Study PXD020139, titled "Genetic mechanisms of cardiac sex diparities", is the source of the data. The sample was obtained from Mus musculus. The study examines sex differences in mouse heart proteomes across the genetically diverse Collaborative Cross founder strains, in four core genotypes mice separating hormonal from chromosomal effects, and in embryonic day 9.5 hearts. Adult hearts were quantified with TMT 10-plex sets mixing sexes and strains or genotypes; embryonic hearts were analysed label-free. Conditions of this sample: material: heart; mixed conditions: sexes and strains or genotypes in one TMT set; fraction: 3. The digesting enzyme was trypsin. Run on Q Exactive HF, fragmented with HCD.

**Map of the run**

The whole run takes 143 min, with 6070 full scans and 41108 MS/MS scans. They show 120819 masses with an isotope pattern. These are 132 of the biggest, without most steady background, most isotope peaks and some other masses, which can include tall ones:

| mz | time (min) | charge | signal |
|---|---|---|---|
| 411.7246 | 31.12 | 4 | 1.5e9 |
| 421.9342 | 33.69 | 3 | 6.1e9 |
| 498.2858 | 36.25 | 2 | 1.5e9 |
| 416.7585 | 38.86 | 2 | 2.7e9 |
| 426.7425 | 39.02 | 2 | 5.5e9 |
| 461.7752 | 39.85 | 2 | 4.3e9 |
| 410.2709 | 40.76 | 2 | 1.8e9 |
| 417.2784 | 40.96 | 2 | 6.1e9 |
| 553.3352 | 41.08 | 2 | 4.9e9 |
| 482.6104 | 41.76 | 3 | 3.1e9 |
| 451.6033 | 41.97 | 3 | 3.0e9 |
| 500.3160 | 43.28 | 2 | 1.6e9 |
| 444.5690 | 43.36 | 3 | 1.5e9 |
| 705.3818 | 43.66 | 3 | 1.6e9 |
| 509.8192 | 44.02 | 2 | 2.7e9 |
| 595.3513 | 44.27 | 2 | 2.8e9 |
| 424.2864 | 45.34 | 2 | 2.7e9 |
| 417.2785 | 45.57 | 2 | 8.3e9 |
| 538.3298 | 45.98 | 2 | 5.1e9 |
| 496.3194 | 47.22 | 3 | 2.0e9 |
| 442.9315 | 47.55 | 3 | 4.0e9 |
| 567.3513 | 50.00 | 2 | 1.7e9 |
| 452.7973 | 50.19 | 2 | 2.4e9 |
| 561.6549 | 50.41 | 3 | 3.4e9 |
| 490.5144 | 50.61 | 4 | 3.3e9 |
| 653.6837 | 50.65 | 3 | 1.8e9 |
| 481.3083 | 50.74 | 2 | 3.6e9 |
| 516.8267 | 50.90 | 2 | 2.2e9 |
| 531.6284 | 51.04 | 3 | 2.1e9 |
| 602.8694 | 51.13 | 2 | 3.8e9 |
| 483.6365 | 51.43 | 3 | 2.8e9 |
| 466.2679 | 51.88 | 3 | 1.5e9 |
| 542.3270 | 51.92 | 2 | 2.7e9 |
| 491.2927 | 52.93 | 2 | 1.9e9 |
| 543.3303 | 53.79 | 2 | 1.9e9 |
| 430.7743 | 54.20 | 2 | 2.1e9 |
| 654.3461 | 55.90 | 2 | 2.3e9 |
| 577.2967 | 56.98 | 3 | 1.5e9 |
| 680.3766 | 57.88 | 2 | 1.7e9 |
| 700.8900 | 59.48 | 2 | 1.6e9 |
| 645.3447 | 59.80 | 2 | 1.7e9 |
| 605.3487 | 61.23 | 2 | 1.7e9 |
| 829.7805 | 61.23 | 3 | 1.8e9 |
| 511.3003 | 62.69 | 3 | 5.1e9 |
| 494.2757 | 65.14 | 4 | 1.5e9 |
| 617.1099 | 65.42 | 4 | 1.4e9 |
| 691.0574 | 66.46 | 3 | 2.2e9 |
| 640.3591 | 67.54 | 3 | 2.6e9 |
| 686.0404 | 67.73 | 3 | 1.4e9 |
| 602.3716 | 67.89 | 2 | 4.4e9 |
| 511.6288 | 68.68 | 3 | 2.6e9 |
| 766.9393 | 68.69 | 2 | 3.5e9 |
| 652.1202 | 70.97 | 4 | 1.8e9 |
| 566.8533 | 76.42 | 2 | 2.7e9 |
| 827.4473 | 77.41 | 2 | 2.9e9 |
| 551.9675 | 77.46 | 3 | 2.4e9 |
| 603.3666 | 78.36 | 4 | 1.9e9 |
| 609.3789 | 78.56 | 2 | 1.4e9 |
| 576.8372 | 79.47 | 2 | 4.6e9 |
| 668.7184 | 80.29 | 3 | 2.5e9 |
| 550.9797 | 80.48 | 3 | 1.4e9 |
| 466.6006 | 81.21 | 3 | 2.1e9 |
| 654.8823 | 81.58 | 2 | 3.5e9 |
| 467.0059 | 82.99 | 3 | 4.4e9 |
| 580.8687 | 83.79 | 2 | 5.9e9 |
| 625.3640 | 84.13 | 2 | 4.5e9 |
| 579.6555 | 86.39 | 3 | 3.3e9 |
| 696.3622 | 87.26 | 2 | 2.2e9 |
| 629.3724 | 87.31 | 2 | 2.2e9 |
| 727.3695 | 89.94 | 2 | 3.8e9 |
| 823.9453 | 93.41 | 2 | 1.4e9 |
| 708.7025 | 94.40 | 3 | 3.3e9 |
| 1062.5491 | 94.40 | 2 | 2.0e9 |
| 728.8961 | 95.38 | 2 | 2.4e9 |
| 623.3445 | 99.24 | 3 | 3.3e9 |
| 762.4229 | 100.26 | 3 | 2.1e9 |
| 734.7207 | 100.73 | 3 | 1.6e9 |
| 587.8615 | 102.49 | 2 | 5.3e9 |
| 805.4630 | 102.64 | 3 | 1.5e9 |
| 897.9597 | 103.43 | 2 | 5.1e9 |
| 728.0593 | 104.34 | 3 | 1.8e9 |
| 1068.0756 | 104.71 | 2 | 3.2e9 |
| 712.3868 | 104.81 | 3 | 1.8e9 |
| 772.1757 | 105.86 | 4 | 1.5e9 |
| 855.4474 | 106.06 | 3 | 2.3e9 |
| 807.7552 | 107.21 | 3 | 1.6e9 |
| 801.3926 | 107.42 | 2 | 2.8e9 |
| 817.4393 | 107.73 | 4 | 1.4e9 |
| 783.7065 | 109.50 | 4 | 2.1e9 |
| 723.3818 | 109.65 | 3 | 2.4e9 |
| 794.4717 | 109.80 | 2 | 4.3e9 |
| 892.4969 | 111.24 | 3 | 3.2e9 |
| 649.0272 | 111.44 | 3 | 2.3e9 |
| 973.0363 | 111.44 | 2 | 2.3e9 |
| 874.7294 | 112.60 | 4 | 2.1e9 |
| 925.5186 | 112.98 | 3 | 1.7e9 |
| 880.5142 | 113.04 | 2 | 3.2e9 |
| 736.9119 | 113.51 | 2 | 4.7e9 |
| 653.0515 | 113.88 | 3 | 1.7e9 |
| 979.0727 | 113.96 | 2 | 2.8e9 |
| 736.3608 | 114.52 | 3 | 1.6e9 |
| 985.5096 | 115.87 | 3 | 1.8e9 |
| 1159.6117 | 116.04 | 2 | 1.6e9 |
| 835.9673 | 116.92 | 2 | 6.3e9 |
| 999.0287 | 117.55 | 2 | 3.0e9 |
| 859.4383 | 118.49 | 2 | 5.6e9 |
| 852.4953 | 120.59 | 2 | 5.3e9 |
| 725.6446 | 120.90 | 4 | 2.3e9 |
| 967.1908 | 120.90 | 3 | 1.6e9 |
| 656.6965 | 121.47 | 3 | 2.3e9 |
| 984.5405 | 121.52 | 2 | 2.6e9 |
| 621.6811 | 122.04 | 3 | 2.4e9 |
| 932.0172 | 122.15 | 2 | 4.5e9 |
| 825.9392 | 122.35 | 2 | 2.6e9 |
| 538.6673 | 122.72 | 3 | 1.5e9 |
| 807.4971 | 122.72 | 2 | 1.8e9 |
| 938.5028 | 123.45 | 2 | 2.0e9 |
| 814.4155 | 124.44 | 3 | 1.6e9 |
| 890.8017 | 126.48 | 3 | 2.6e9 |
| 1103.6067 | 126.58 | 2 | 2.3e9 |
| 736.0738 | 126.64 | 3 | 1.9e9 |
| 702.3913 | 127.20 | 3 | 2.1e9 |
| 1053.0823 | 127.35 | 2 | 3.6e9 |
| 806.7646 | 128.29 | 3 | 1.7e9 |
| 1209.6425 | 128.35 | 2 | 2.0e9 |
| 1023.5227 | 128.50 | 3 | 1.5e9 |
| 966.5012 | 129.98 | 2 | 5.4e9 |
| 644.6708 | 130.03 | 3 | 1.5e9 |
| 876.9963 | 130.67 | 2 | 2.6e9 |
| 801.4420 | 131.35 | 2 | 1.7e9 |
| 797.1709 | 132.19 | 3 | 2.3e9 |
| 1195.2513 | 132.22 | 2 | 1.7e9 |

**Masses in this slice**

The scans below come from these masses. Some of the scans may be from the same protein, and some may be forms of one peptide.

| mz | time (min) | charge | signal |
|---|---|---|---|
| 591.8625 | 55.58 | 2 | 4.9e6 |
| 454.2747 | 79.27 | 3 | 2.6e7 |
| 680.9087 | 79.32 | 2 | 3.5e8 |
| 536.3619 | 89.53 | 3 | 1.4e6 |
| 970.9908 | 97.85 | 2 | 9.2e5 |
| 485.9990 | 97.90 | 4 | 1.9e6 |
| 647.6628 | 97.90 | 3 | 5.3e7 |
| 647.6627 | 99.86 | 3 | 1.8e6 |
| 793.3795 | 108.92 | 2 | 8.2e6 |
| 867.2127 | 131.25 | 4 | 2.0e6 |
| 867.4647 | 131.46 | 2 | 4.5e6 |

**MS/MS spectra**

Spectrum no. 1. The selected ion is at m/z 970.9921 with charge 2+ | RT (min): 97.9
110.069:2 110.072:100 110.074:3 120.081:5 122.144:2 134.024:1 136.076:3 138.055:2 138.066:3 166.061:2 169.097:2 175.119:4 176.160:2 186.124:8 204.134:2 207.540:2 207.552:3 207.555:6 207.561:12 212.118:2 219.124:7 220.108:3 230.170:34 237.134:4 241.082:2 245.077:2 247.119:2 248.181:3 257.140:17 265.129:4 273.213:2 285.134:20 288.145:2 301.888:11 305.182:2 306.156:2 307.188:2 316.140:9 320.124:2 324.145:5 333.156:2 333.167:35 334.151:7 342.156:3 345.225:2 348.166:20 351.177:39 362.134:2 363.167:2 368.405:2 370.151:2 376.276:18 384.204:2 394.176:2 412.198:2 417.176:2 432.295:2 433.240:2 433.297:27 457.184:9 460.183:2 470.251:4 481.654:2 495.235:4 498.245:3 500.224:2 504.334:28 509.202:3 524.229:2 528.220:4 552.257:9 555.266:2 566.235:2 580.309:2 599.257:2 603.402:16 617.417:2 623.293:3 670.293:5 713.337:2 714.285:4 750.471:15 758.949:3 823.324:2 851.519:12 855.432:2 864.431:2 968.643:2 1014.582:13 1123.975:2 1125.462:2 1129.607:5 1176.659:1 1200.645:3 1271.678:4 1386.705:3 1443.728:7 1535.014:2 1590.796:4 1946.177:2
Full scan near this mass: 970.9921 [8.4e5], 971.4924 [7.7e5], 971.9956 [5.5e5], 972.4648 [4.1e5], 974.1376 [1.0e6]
Peak annotations: {"y1": 376.28, "y2": 433.30, "y3": 504.33, "y4": 603.40, "y5": 750.47, "y6": 851.52, "y7": 1014.58, "y8": 1129.61, "y9": 1200.65, "y10": 1271.68, "y11": 1386.71, "y12": 1443.73, "y13": 1590.80, "y14 2+": 864.43, "b3": 351.18, "b4": 498.25, "b5": 555.27, "b6": 670.29, "y14-H2O 2+": 855.43, "b3-H2O": 333.17, "b3-NH3": 334.15, "a2": 186.12, "a4": 470.25, "internal VH": 237.13, "internal HF-CO": 257.14, "internal HF": 285.13, "internal FGD": 320.12, "internal HFG": 342.16, "internal VHF": 384.20, "internal HFGD": 457.18, "H immonium": 110.07, "F immonium": 120.08, "Y immonium": 136.08, "tag ion": 230.17}
Ranking:
  NVHFGDAADYTFVAGK[+229.1629] (99%)
Source protein: Titin (Ttn, A2ASS6)

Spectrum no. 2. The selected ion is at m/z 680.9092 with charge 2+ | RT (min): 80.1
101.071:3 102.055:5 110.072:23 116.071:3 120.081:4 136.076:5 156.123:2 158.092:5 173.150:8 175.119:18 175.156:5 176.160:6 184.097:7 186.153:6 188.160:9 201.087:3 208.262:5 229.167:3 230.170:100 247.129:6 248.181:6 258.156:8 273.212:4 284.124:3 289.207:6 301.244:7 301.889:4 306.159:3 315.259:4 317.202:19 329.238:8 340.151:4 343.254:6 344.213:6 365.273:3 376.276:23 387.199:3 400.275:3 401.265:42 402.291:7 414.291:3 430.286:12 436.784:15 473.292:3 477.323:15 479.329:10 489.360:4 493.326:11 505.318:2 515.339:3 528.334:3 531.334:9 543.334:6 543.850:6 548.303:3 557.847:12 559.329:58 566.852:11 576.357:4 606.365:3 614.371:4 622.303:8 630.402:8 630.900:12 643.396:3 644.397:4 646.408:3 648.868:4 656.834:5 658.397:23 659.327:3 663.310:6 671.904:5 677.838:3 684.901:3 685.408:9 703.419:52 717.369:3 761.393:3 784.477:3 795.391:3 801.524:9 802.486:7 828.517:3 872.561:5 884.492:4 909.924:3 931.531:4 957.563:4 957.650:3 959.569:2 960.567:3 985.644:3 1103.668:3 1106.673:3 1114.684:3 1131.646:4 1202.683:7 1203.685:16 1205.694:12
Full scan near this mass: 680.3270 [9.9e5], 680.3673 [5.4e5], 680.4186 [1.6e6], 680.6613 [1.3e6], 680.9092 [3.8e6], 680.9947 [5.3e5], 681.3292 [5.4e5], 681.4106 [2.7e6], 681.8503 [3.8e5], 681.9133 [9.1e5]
Peak annotations: {"y1": 376.28, "y2": 477.32, "y3": 606.37, "y4": 703.42, "y5": 802.49, "y6": 931.53, "b1": 317.20, "b2": 430.29, "b3": 559.33, "b4": 658.40, "b6": 884.49, "y4-H2O": 685.41, "y5-H2O": 784.48, "a1": 289.21, "a2": 402.29, "a3": 531.33, "a4": 630.40, "prec-H2O 2+": 671.90, "E immonium": 102.06, "tag ion": 230.17}
Ranking:
  [+229.1629]-SIEVPETK[+229.1629] (99%)
Source protein: Titin (Ttn, A2ASS6)

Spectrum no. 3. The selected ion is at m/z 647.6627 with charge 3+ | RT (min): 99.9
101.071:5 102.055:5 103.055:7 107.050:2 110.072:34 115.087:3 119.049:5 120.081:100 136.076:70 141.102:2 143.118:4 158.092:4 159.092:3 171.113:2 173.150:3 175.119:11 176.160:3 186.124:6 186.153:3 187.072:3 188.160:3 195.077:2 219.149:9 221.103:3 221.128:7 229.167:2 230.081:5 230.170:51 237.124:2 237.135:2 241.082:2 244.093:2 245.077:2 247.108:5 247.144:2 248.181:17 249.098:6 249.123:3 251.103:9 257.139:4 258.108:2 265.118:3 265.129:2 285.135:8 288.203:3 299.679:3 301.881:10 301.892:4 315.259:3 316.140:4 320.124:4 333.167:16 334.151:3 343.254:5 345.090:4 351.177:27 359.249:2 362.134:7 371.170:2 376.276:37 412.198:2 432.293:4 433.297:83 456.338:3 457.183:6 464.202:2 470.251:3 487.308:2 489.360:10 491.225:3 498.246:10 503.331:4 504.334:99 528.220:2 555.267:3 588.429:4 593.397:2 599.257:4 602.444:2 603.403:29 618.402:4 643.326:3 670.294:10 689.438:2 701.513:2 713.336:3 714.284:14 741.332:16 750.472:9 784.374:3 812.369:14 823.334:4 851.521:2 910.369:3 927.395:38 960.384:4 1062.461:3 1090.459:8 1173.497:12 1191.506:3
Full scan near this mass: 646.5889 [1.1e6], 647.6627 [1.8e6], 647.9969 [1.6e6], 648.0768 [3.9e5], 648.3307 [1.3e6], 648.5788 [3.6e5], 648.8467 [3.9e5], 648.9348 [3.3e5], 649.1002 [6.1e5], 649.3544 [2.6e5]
The same neutral mass as scan 1, at another charge, but 2 min later. The peaks in common include that scan's b5, b6, y1, y2, y3, y4, y5 and y6.
Peak annotations: {"y1": 376.28, "y2": 433.30, "y3": 504.33, "y4": 603.40, "y5": 750.47, "y6": 851.52, "b3": 351.18, "b4": 498.25, "b5": 555.27, "b6": 670.29, "b7": 741.33, "b7 2+": 371.17, "b8": 812.37, "b9": 927.40, "b9 2+": 464.20, "b10": 1090.46, "b11": 1191.51, "y1-NH3": 359.25, "y3-NH3": 487.31, "b3-H2O": 333.17, "b3-NH3": 334.15, "b9-NH3": 910.37, "b11-H2O": 1173.50, "a2": 186.12, "a4": 470.25, "a7": 713.34, "a8": 784.37, "a10": 1062.46, "internal VA-CO": 143.12, "internal VA": 171.11, "internal DA": 187.07, "internal FV-CO": 219.15, "internal TF-CO": 221.13, "internal YT-CO": 237.12, "internal VH": 237.14, "internal GDA": 244.09, "internal YT-H2O": 247.11, "internal FV": 247.14, "internal TF": 249.12, "internal HF-CO": 257.14, "internal DAA": 258.11, "internal YT": 265.12, "internal HF": 285.14, "internal FGD": 320.12, "internal HFGD": 457.18, "H immonium": 110.07, "F immonium": 120.08, "Y immonium": 136.08, "tag ion": 230.17}
Ranking:
  NVHFGDAADYTFVAGK[+229.1629] (99%)
Source protein: Titin (Ttn, A2ASS6)

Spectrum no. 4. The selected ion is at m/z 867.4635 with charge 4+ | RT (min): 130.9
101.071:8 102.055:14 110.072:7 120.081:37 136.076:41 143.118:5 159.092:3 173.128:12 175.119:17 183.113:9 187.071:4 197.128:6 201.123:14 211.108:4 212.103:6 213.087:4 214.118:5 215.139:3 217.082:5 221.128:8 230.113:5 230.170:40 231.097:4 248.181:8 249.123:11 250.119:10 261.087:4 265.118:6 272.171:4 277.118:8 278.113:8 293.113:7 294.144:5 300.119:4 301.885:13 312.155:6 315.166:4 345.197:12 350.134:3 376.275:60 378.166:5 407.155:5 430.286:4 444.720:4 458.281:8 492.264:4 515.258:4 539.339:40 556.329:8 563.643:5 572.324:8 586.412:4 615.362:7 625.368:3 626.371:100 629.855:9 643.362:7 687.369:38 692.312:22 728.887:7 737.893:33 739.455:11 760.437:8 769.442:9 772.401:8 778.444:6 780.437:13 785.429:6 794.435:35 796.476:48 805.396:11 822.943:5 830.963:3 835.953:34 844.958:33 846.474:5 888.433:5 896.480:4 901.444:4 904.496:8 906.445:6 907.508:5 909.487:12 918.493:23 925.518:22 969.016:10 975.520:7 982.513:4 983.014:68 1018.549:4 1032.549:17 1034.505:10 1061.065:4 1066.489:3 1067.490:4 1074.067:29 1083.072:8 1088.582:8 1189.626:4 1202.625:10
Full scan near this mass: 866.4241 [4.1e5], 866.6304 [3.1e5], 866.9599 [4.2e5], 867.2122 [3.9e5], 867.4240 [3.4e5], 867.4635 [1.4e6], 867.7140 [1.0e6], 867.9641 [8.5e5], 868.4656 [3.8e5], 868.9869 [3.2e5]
Peak annotations: {"y1": 376.28, "y2": 539.34, "y3": 626.37, "y4": 739.46, "y5": 796.48, "y6": 925.52, "y7": 1088.58, "y8": 1202.63, "b1": 345.20, "b2": 458.28, "b3": 572.32, "b4": 643.36, "b5": 772.40, "b6": 901.44, "b7 2+": 629.86, "b8 2+": 687.37, "b9 2+": 737.89, "b10 2+": 794.44, "b11 2+": 844.96, "b12 2+": 918.49, "b13 2+": 983.01, "b14 2+": 1032.55, "b15 2+": 1083.07, "b17 2+": 1189.63, "y6-H2O": 907.51, "b9-H2O 2+": 728.89, "b10-H2O 2+": 785.43, "b11-H2O 2+": 835.95, "b12-H2O 2+": 909.49, "b15-H2O 2+": 1074.07, "a2": 430.29, "a4": 615.36, "internal VT-CO": 173.13, "internal VT-H2O": 183.11, "internal EG": 187.07, "internal TI-H2O": 197.13, "internal VT": 201.12, "internal VN": 214.12, "internal TI": 215.14, "internal DT": 217.08, "internal TF-CO": 221.13, "internal TF": 249.12, "internal NY-CO": 250.12, "internal YE-CO": 265.12, "internal FE": 277.12, "internal NY": 278.11, "internal YE": 293.11, "internal TVN": 315.17, "internal YEG": 350.13, "internal TFE": 378.17, "internal NYE": 407.16, "E immonium": 102.06, "F immonium": 120.08, "Y immonium": 136.08, "tag ion": 230.17}
Ranking:
  [+229.1629]-DINAEEK[+229.1629]DTITFEVTVNYEGISYK[+229.1629] at M+1 (99%)
Source protein: Titin (Ttn, A2ASS6)

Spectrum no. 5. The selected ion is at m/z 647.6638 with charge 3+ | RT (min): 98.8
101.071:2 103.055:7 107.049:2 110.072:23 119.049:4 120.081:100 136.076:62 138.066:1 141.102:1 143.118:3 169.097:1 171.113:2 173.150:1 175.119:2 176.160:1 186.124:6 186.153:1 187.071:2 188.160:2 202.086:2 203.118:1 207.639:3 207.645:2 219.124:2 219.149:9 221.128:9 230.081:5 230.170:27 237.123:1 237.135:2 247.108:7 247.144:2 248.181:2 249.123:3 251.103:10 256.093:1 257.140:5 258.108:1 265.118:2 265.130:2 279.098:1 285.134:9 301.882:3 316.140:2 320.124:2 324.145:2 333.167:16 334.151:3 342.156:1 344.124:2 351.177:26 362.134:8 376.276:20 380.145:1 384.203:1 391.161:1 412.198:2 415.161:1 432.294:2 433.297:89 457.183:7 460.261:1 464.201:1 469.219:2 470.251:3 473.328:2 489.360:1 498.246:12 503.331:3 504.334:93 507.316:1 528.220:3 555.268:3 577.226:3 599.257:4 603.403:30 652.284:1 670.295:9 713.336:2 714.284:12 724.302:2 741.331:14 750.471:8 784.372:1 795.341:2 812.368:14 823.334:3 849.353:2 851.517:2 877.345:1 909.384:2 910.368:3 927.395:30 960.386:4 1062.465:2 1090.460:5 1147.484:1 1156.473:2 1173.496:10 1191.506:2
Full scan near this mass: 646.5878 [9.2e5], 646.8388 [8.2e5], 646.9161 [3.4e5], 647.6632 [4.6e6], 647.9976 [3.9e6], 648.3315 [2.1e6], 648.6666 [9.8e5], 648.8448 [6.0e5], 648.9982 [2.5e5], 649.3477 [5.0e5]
The same neutral mass as scan 1, in a different charge state. Shared peaks include scan 1's b5, b6, y1, y2, y3, y4, y5 and y6.
Peak annotations: {"y1": 376.28, "y2": 433.30, "y3": 504.33, "y4": 603.40, "y5": 750.47, "y6": 851.52, "b3": 351.18, "b4": 498.25, "b5": 555.27, "b6": 670.30, "b7": 741.33, "b8": 812.37, "b9": 927.40, "b9 2+": 464.20, "b10": 1090.46, "b11": 1191.51, "b3-H2O": 333.17, "b3-NH3": 334.15, "b6-H2O": 652.28, "b7-NH3": 724.30, "b8-NH3": 795.34, "b9-H2O": 909.38, "b9-NH3": 910.37, "b11-H2O": 1173.50, "a2": 186.12, "a4": 470.25, "a7": 713.34, "a8": 784.37, "a10": 1062.47, "internal VA-CO": 143.12, "internal VA": 171.11, "internal DA": 187.07, "internal FV-CO": 219.15, "internal TF-CO": 221.13, "internal YT-CO": 237.12, "internal VH": 237.14, "internal YT-H2O": 247.11, "internal FV": 247.14, "internal TF": 249.12, "internal DY-CO": 251.10, "internal HF-CO": 257.14, "internal DAA": 258.11, "internal YT": 265.12, "internal DY": 279.10, "internal HF": 285.13, "internal FGD": 320.12, "internal HFG": 342.16, "internal DYT-H2O": 362.13, "internal DYT": 380.15, "internal VHF": 384.20, "internal FGDA": 391.16, "internal HFGD": 457.18, "H immonium": 110.07, "F immonium": 120.08, "Y immonium": 136.08, "tag ion": 230.17}
Ranking:
  NVHFGDAADYTFVAGK[+229.1629] (99%)
Source protein: Titin (Ttn, A2ASS6)

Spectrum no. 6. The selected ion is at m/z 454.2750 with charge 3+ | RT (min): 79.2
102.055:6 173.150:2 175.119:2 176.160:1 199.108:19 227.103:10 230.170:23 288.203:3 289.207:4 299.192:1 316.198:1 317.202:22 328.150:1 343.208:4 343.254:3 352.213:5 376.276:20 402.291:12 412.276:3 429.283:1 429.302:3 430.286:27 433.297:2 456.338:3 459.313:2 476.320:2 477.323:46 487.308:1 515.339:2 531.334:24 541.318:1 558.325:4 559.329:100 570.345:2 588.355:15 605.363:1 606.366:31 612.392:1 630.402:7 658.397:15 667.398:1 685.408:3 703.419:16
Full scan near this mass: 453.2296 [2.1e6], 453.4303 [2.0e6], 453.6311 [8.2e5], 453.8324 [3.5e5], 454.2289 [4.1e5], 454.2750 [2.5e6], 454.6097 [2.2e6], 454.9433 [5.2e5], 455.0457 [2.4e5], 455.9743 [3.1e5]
The same neutral mass as scan 2, in a different charge state. Recurring here: that scan's b1, b2, b3, b4, y1, y2, y3 and y4.
Peak annotations: {"y1": 376.28, "y2": 477.32, "y3": 606.37, "y4": 703.42, "y4 2+": 352.21, "b1": 317.20, "b2": 430.29, "b3": 559.33, "b4": 658.40, "y2-H2O": 459.31, "y3-H2O": 588.36, "y4-H2O": 685.41, "y4-H2O 2+": 343.21, "b2-H2O": 412.28, "b3-H2O": 541.32, "a1": 289.21, "a2": 402.29, "a3": 531.33, "a4": 630.40, "internal PE-CO": 199.11, "internal PE": 227.10, "internal PET": 328.15, "E immonium": 102.06, "tag ion": 230.17}
Ranking:
  [+229.1629]-SIEVPETK[+229.1629] (99%)
Source protein: Titin (Ttn, A2ASS6)

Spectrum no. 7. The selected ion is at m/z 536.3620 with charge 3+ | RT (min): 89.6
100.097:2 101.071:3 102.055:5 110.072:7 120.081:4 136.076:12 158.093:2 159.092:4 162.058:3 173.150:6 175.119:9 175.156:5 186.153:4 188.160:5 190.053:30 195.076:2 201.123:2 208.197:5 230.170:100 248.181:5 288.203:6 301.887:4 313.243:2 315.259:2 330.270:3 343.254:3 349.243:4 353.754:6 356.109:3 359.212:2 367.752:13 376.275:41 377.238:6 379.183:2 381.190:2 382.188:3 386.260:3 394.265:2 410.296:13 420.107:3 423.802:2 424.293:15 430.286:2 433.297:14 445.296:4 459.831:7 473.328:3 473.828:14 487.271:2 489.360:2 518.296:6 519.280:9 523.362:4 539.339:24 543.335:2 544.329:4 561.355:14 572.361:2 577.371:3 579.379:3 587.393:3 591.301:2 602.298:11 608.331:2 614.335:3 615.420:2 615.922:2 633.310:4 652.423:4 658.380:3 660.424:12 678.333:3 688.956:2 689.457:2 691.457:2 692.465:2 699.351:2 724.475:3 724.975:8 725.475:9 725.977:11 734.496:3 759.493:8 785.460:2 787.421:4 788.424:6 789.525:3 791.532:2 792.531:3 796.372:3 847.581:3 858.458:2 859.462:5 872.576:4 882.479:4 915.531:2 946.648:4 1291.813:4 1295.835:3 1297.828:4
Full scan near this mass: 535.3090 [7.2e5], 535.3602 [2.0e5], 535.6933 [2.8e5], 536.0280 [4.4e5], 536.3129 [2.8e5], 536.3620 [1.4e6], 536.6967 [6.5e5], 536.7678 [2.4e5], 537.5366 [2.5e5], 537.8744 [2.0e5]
Peak annotations: {"y1": 376.28, "y2": 433.30, "y3": 561.36, "y4": 660.42, "y5": 759.49, "y6": 872.58, "y7 2+": 615.42, "b1": 377.24, "b2": 734.50, "b2 2+": 367.75, "b3": 847.58, "b3 2+": 424.29, "b4": 946.65, "b4 2+": 473.83, "b5 2+": 523.36, "b6 2+": 587.39, "y3-NH3": 544.33, "a1": 349.24, "Q immonium": 101.07, "F immonium": 120.08, "tag ion": 230.17, "y7 2+ isotope": 615.92}
Ranking:
  [+229.1629]-FK[+229.1629]IVVQGK[+229.1629] at M+1 (99%)
Source protein: Titin (Ttn, A2ASS6)

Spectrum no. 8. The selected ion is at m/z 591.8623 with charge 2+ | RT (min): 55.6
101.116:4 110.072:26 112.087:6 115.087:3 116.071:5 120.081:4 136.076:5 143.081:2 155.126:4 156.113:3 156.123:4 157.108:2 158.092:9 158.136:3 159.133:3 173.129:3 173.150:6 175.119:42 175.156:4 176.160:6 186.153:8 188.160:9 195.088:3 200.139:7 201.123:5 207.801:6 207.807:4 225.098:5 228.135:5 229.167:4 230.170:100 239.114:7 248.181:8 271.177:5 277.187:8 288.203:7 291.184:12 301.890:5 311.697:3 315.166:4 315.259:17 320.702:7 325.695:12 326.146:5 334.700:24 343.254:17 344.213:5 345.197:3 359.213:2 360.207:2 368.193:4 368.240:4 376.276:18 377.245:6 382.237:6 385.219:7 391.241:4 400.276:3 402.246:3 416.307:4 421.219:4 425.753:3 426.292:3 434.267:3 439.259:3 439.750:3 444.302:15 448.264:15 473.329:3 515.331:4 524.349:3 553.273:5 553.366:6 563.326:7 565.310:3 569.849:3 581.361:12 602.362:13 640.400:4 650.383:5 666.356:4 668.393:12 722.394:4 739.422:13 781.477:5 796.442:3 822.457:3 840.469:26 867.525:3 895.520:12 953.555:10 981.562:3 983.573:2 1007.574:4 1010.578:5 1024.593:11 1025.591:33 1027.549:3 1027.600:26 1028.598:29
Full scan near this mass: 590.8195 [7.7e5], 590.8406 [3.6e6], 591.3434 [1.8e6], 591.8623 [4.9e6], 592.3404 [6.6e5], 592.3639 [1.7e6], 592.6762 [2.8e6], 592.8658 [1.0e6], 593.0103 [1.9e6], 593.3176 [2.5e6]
Peak annotations: {"y1": 175.12, "y2": 288.20, "y3": 402.25, "y4": 515.33, "y5": 602.36, "y6": 739.42, "y7": 840.47, "b1": 343.25, "b2": 444.30, "b3": 581.36, "b4": 668.39, "b4 2+": 334.70, "b5": 781.48, "b5 2+": 391.24, "b6": 895.52, "b6 2+": 448.26, "y1-H2O": 157.11, "y1-NH3": 158.09, "y2-NH3": 271.18, "y3-NH3": 385.22, "y6-NH3": 722.39, "y7-H2O": 822.46, "b2-H2O": 426.29, "b4-H2O": 650.38, "b4-H2O 2+": 325.70, "b5-H2O 2+": 382.24, "b6-H2O 2+": 439.26, "b6-NH3 2+": 439.75, "a1": 315.26, "a2": 416.31, "a3": 553.37, "a4": 640.40, "a6": 867.53, "internal SL-CO": 173.13, "internal LN-CO": 200.14, "internal SL": 201.12, "internal HS": 225.10, "internal LN": 228.14, "internal TH": 239.11, "internal SLN": 315.17, "internal THS": 326.15, "H immonium": 110.07, "R-NH3 immonium": 112.09, "tag ion": 230.17}
Ranking:
  [+229.1629]-LTHSLNIR (99%)
Source protein: Titin (Ttn, A2ASS6)

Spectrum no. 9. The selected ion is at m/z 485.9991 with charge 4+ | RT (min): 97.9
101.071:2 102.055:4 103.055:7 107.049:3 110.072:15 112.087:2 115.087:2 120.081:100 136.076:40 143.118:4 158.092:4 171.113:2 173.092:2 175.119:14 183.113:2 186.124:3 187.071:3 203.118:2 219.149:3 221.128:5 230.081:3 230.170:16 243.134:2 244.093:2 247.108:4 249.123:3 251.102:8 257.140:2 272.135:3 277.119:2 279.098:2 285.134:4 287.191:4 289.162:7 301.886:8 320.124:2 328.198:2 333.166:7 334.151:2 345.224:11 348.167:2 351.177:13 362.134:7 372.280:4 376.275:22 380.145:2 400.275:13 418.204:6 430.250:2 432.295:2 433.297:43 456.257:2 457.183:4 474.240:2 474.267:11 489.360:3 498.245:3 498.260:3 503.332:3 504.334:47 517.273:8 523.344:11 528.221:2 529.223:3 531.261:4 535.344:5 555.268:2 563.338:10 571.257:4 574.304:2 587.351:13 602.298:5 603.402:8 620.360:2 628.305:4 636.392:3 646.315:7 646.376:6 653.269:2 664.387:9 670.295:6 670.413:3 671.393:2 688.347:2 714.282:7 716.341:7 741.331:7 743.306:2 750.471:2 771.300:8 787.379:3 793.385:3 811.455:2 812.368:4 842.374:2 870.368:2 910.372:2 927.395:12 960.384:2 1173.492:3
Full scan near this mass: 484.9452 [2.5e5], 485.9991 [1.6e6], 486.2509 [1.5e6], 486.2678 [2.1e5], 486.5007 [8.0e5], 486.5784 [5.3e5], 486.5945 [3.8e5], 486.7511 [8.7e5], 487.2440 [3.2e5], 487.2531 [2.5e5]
The same neutral mass as scan 3, in a different charge state, but 2 min earlier. Recurring here: scan 3's b7, b8, b9, y1, y2, y3, y4 and y5.
Peak annotations: {"y1": 376.28, "y2": 433.30, "y3": 504.33, "y4": 603.40, "y5": 750.47, "b3": 351.18, "b4": 498.25, "b5": 555.27, "b6": 670.30, "b7": 741.33, "b8": 812.37, "b9": 927.40, "b3-H2O": 333.17, "b3-NH3": 334.15, "b6-NH3": 653.27, "b9-NH3": 910.37, "b11-H2O": 1173.49, "a2": 186.12, "internal VA-CO": 143.12, "internal VA": 171.11, "internal DA": 187.07, "internal TF-CO": 221.13, "internal GDA": 244.09, "internal TF": 249.12, "internal DY-CO": 251.10, "internal HF-CO": 257.14, "internal DY": 279.10, "internal HF": 285.13, "internal FGD": 320.12, "internal DYT-H2O": 362.13, "internal DYT": 380.15, "internal HFGD": 457.18, "H immonium": 110.07, "F immonium": 120.08, "Y immonium": 136.08, "tag ion": 230.17}
Ranking:
  NVHFGDAADYTFVAGK[+229.1629] (99%)
Source protein: Titin (Ttn, A2ASS6)

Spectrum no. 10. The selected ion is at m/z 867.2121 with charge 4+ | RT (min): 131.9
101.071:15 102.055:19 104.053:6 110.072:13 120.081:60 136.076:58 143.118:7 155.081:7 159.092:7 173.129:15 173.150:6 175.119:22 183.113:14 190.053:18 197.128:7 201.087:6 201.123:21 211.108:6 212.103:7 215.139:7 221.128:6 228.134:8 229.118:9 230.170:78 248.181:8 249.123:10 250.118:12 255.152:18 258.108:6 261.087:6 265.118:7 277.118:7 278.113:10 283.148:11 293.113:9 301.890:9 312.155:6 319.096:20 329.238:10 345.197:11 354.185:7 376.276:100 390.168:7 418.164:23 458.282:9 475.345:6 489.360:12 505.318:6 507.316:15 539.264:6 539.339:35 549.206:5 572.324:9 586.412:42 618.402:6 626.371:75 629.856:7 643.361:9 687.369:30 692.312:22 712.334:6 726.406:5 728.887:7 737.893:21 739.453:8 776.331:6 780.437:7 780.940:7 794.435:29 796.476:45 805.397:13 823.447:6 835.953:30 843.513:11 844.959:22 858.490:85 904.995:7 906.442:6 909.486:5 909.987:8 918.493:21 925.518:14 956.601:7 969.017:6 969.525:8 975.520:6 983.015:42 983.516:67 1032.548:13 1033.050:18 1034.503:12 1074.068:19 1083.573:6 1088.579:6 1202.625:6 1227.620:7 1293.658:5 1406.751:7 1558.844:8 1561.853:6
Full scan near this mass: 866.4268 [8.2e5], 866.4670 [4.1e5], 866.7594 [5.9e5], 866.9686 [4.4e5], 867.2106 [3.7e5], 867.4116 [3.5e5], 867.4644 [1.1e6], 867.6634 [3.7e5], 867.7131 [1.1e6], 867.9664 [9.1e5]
Peak annotations: {"y1": 376.28, "y2": 539.34, "y3": 626.37, "y4": 739.45, "y5": 796.48, "y6": 925.52, "y7": 1088.58, "y8": 1202.63, "b1": 345.20, "b2": 458.28, "b3": 572.32, "b4": 643.36, "b7 2+": 629.86, "b8 2+": 687.37, "b9 2+": 737.89, "b10 2+": 794.44, "b11 2+": 844.96, "b12 2+": 918.49, "b13 2+": 983.02, "b14 2+": 1032.55, "b9-H2O 2+": 728.89, "b11-H2O 2+": 835.95, "b12-H2O 2+": 909.49, "b12-NH3 2+": 909.99, "b15-H2O 2+": 1074.07, "internal VT-CO": 173.13, "internal VT-H2O": 183.11, "internal TI-H2O": 197.13, "internal AE": 201.09, "internal VT": 201.12, "internal EV-H2O": 211.11, "internal TI": 215.14, "internal TF-CO": 221.13, "internal IN": 228.13, "internal EV": 229.12, "internal TF": 249.12, "internal NY-CO": 250.12, "internal YE-CO": 265.12, "internal FE": 277.12, "internal NY": 278.11, "internal YE": 293.11, "E immonium": 102.06, "F immonium": 120.08, "Y immonium": 136.08, "tag ion": 230.17, "b13 2+ isotope": 983.52, "b14 2+ isotope": 1033.05}
Ranking:
  [+229.1629]-DINAEEK[+229.1629]DTITFEVTVNYEGISYK[+229.1629] (99%)
Source protein: Titin (Ttn, A2ASS6)

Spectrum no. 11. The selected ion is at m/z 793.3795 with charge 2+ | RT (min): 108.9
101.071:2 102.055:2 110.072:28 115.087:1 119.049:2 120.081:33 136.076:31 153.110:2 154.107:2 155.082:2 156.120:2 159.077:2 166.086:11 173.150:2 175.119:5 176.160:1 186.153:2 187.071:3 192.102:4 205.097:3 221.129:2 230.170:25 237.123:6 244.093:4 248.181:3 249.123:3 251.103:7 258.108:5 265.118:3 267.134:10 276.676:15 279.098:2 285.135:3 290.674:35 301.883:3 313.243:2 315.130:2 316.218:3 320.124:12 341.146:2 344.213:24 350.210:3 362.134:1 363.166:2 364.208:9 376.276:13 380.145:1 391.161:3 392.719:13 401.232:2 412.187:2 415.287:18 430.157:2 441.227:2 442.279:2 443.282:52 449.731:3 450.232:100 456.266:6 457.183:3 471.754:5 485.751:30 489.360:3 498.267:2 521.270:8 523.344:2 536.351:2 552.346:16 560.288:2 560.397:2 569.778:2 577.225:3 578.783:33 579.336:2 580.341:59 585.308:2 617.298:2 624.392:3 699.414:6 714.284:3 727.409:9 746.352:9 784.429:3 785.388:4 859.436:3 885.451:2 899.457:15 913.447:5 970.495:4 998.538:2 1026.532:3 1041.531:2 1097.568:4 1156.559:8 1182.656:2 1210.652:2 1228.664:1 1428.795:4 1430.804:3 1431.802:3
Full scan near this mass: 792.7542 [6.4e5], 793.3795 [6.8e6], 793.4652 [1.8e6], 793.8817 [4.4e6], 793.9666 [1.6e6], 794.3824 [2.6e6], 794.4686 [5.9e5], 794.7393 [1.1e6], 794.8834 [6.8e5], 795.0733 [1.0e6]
Peak annotations: {"y1": 166.09, "y2": 267.13, "b1": 344.21, "b2": 443.28, "b3": 580.34, "b4": 727.41, "b5": 784.43, "b6": 899.46, "b6 2+": 450.23, "b7": 970.50, "b7 2+": 485.75, "b8": 1041.53, "b8 2+": 521.27, "b9": 1156.56, "b9 2+": 578.78, "y2-H2O": 249.12, "y3-H2O": 412.19, "b6-H2O 2+": 441.23, "b9-H2O 2+": 569.78, "a1": 316.22, "a2": 415.29, "a3": 552.35, "a4": 699.41, "internal DA-CO": 159.08, "internal DA": 187.07, "internal FG": 205.10, "internal YT-CO": 237.12, "internal GDA": 244.09, "internal DY-CO": 251.10, "internal DAA": 258.11, "internal YT": 265.12, "internal DY": 279.10, "internal HF": 285.14, "internal GDAA": 315.13, "internal FGD": 320.12, "internal DYT-H2O": 362.13, "internal DYT": 380.15, "internal FGDA": 391.16, "internal HFGD": 457.18, "H immonium": 110.07, "F immonium": 120.08, "Y immonium": 136.08, "tag ion": 230.17}
Ranking:
  [+229.1629]-NVHFGDAADYTF (99%)
Source protein: Titin (Ttn, A2ASS6)

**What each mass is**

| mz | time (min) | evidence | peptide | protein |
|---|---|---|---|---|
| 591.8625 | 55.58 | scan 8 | [+229.1629]-LTHSLNIR | Ttn |
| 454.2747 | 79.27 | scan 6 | [+229.1629]-SIEVPETK[+229.1629] | Ttn |
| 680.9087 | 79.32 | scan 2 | [+229.1629]-SIEVPETK[+229.1629] | Ttn |
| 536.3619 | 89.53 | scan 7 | [+229.1629]-FK[+229.1629]IVVQGK[+229.1629] at M+1 | Ttn |
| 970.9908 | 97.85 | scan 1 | NVHFGDAADYTFVAGK[+229.1629] | Ttn |
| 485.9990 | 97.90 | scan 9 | NVHFGDAADYTFVAGK[+229.1629] | Ttn |
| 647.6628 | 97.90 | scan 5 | NVHFGDAADYTFVAGK[+229.1629] | Ttn |
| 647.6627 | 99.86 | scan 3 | NVHFGDAADYTFVAGK[+229.1629] | Ttn |
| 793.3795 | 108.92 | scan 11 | [+229.1629]-NVHFGDAADYTF | Ttn |
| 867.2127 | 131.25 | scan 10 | [+229.1629]-DINAEEK[+229.1629]DTITFEVTVNYEGISYK[+229.1629] | Ttn |
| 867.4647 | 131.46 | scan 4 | [+229.1629]-DINAEEK[+229.1629]DTITFEVTVNYEGISYK[+229.1629] at M+1 | Ttn |

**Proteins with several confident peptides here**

- Scans 1, 2, 3, 4, 5, 6, 7, 8, 9, 10 and 11: 6 peptides of Titin (Ttn, A2ASS6). These scans cover residues 2896-2903, 2933-2940, 2983-3006 and 3027-3050 of its 35213 residues.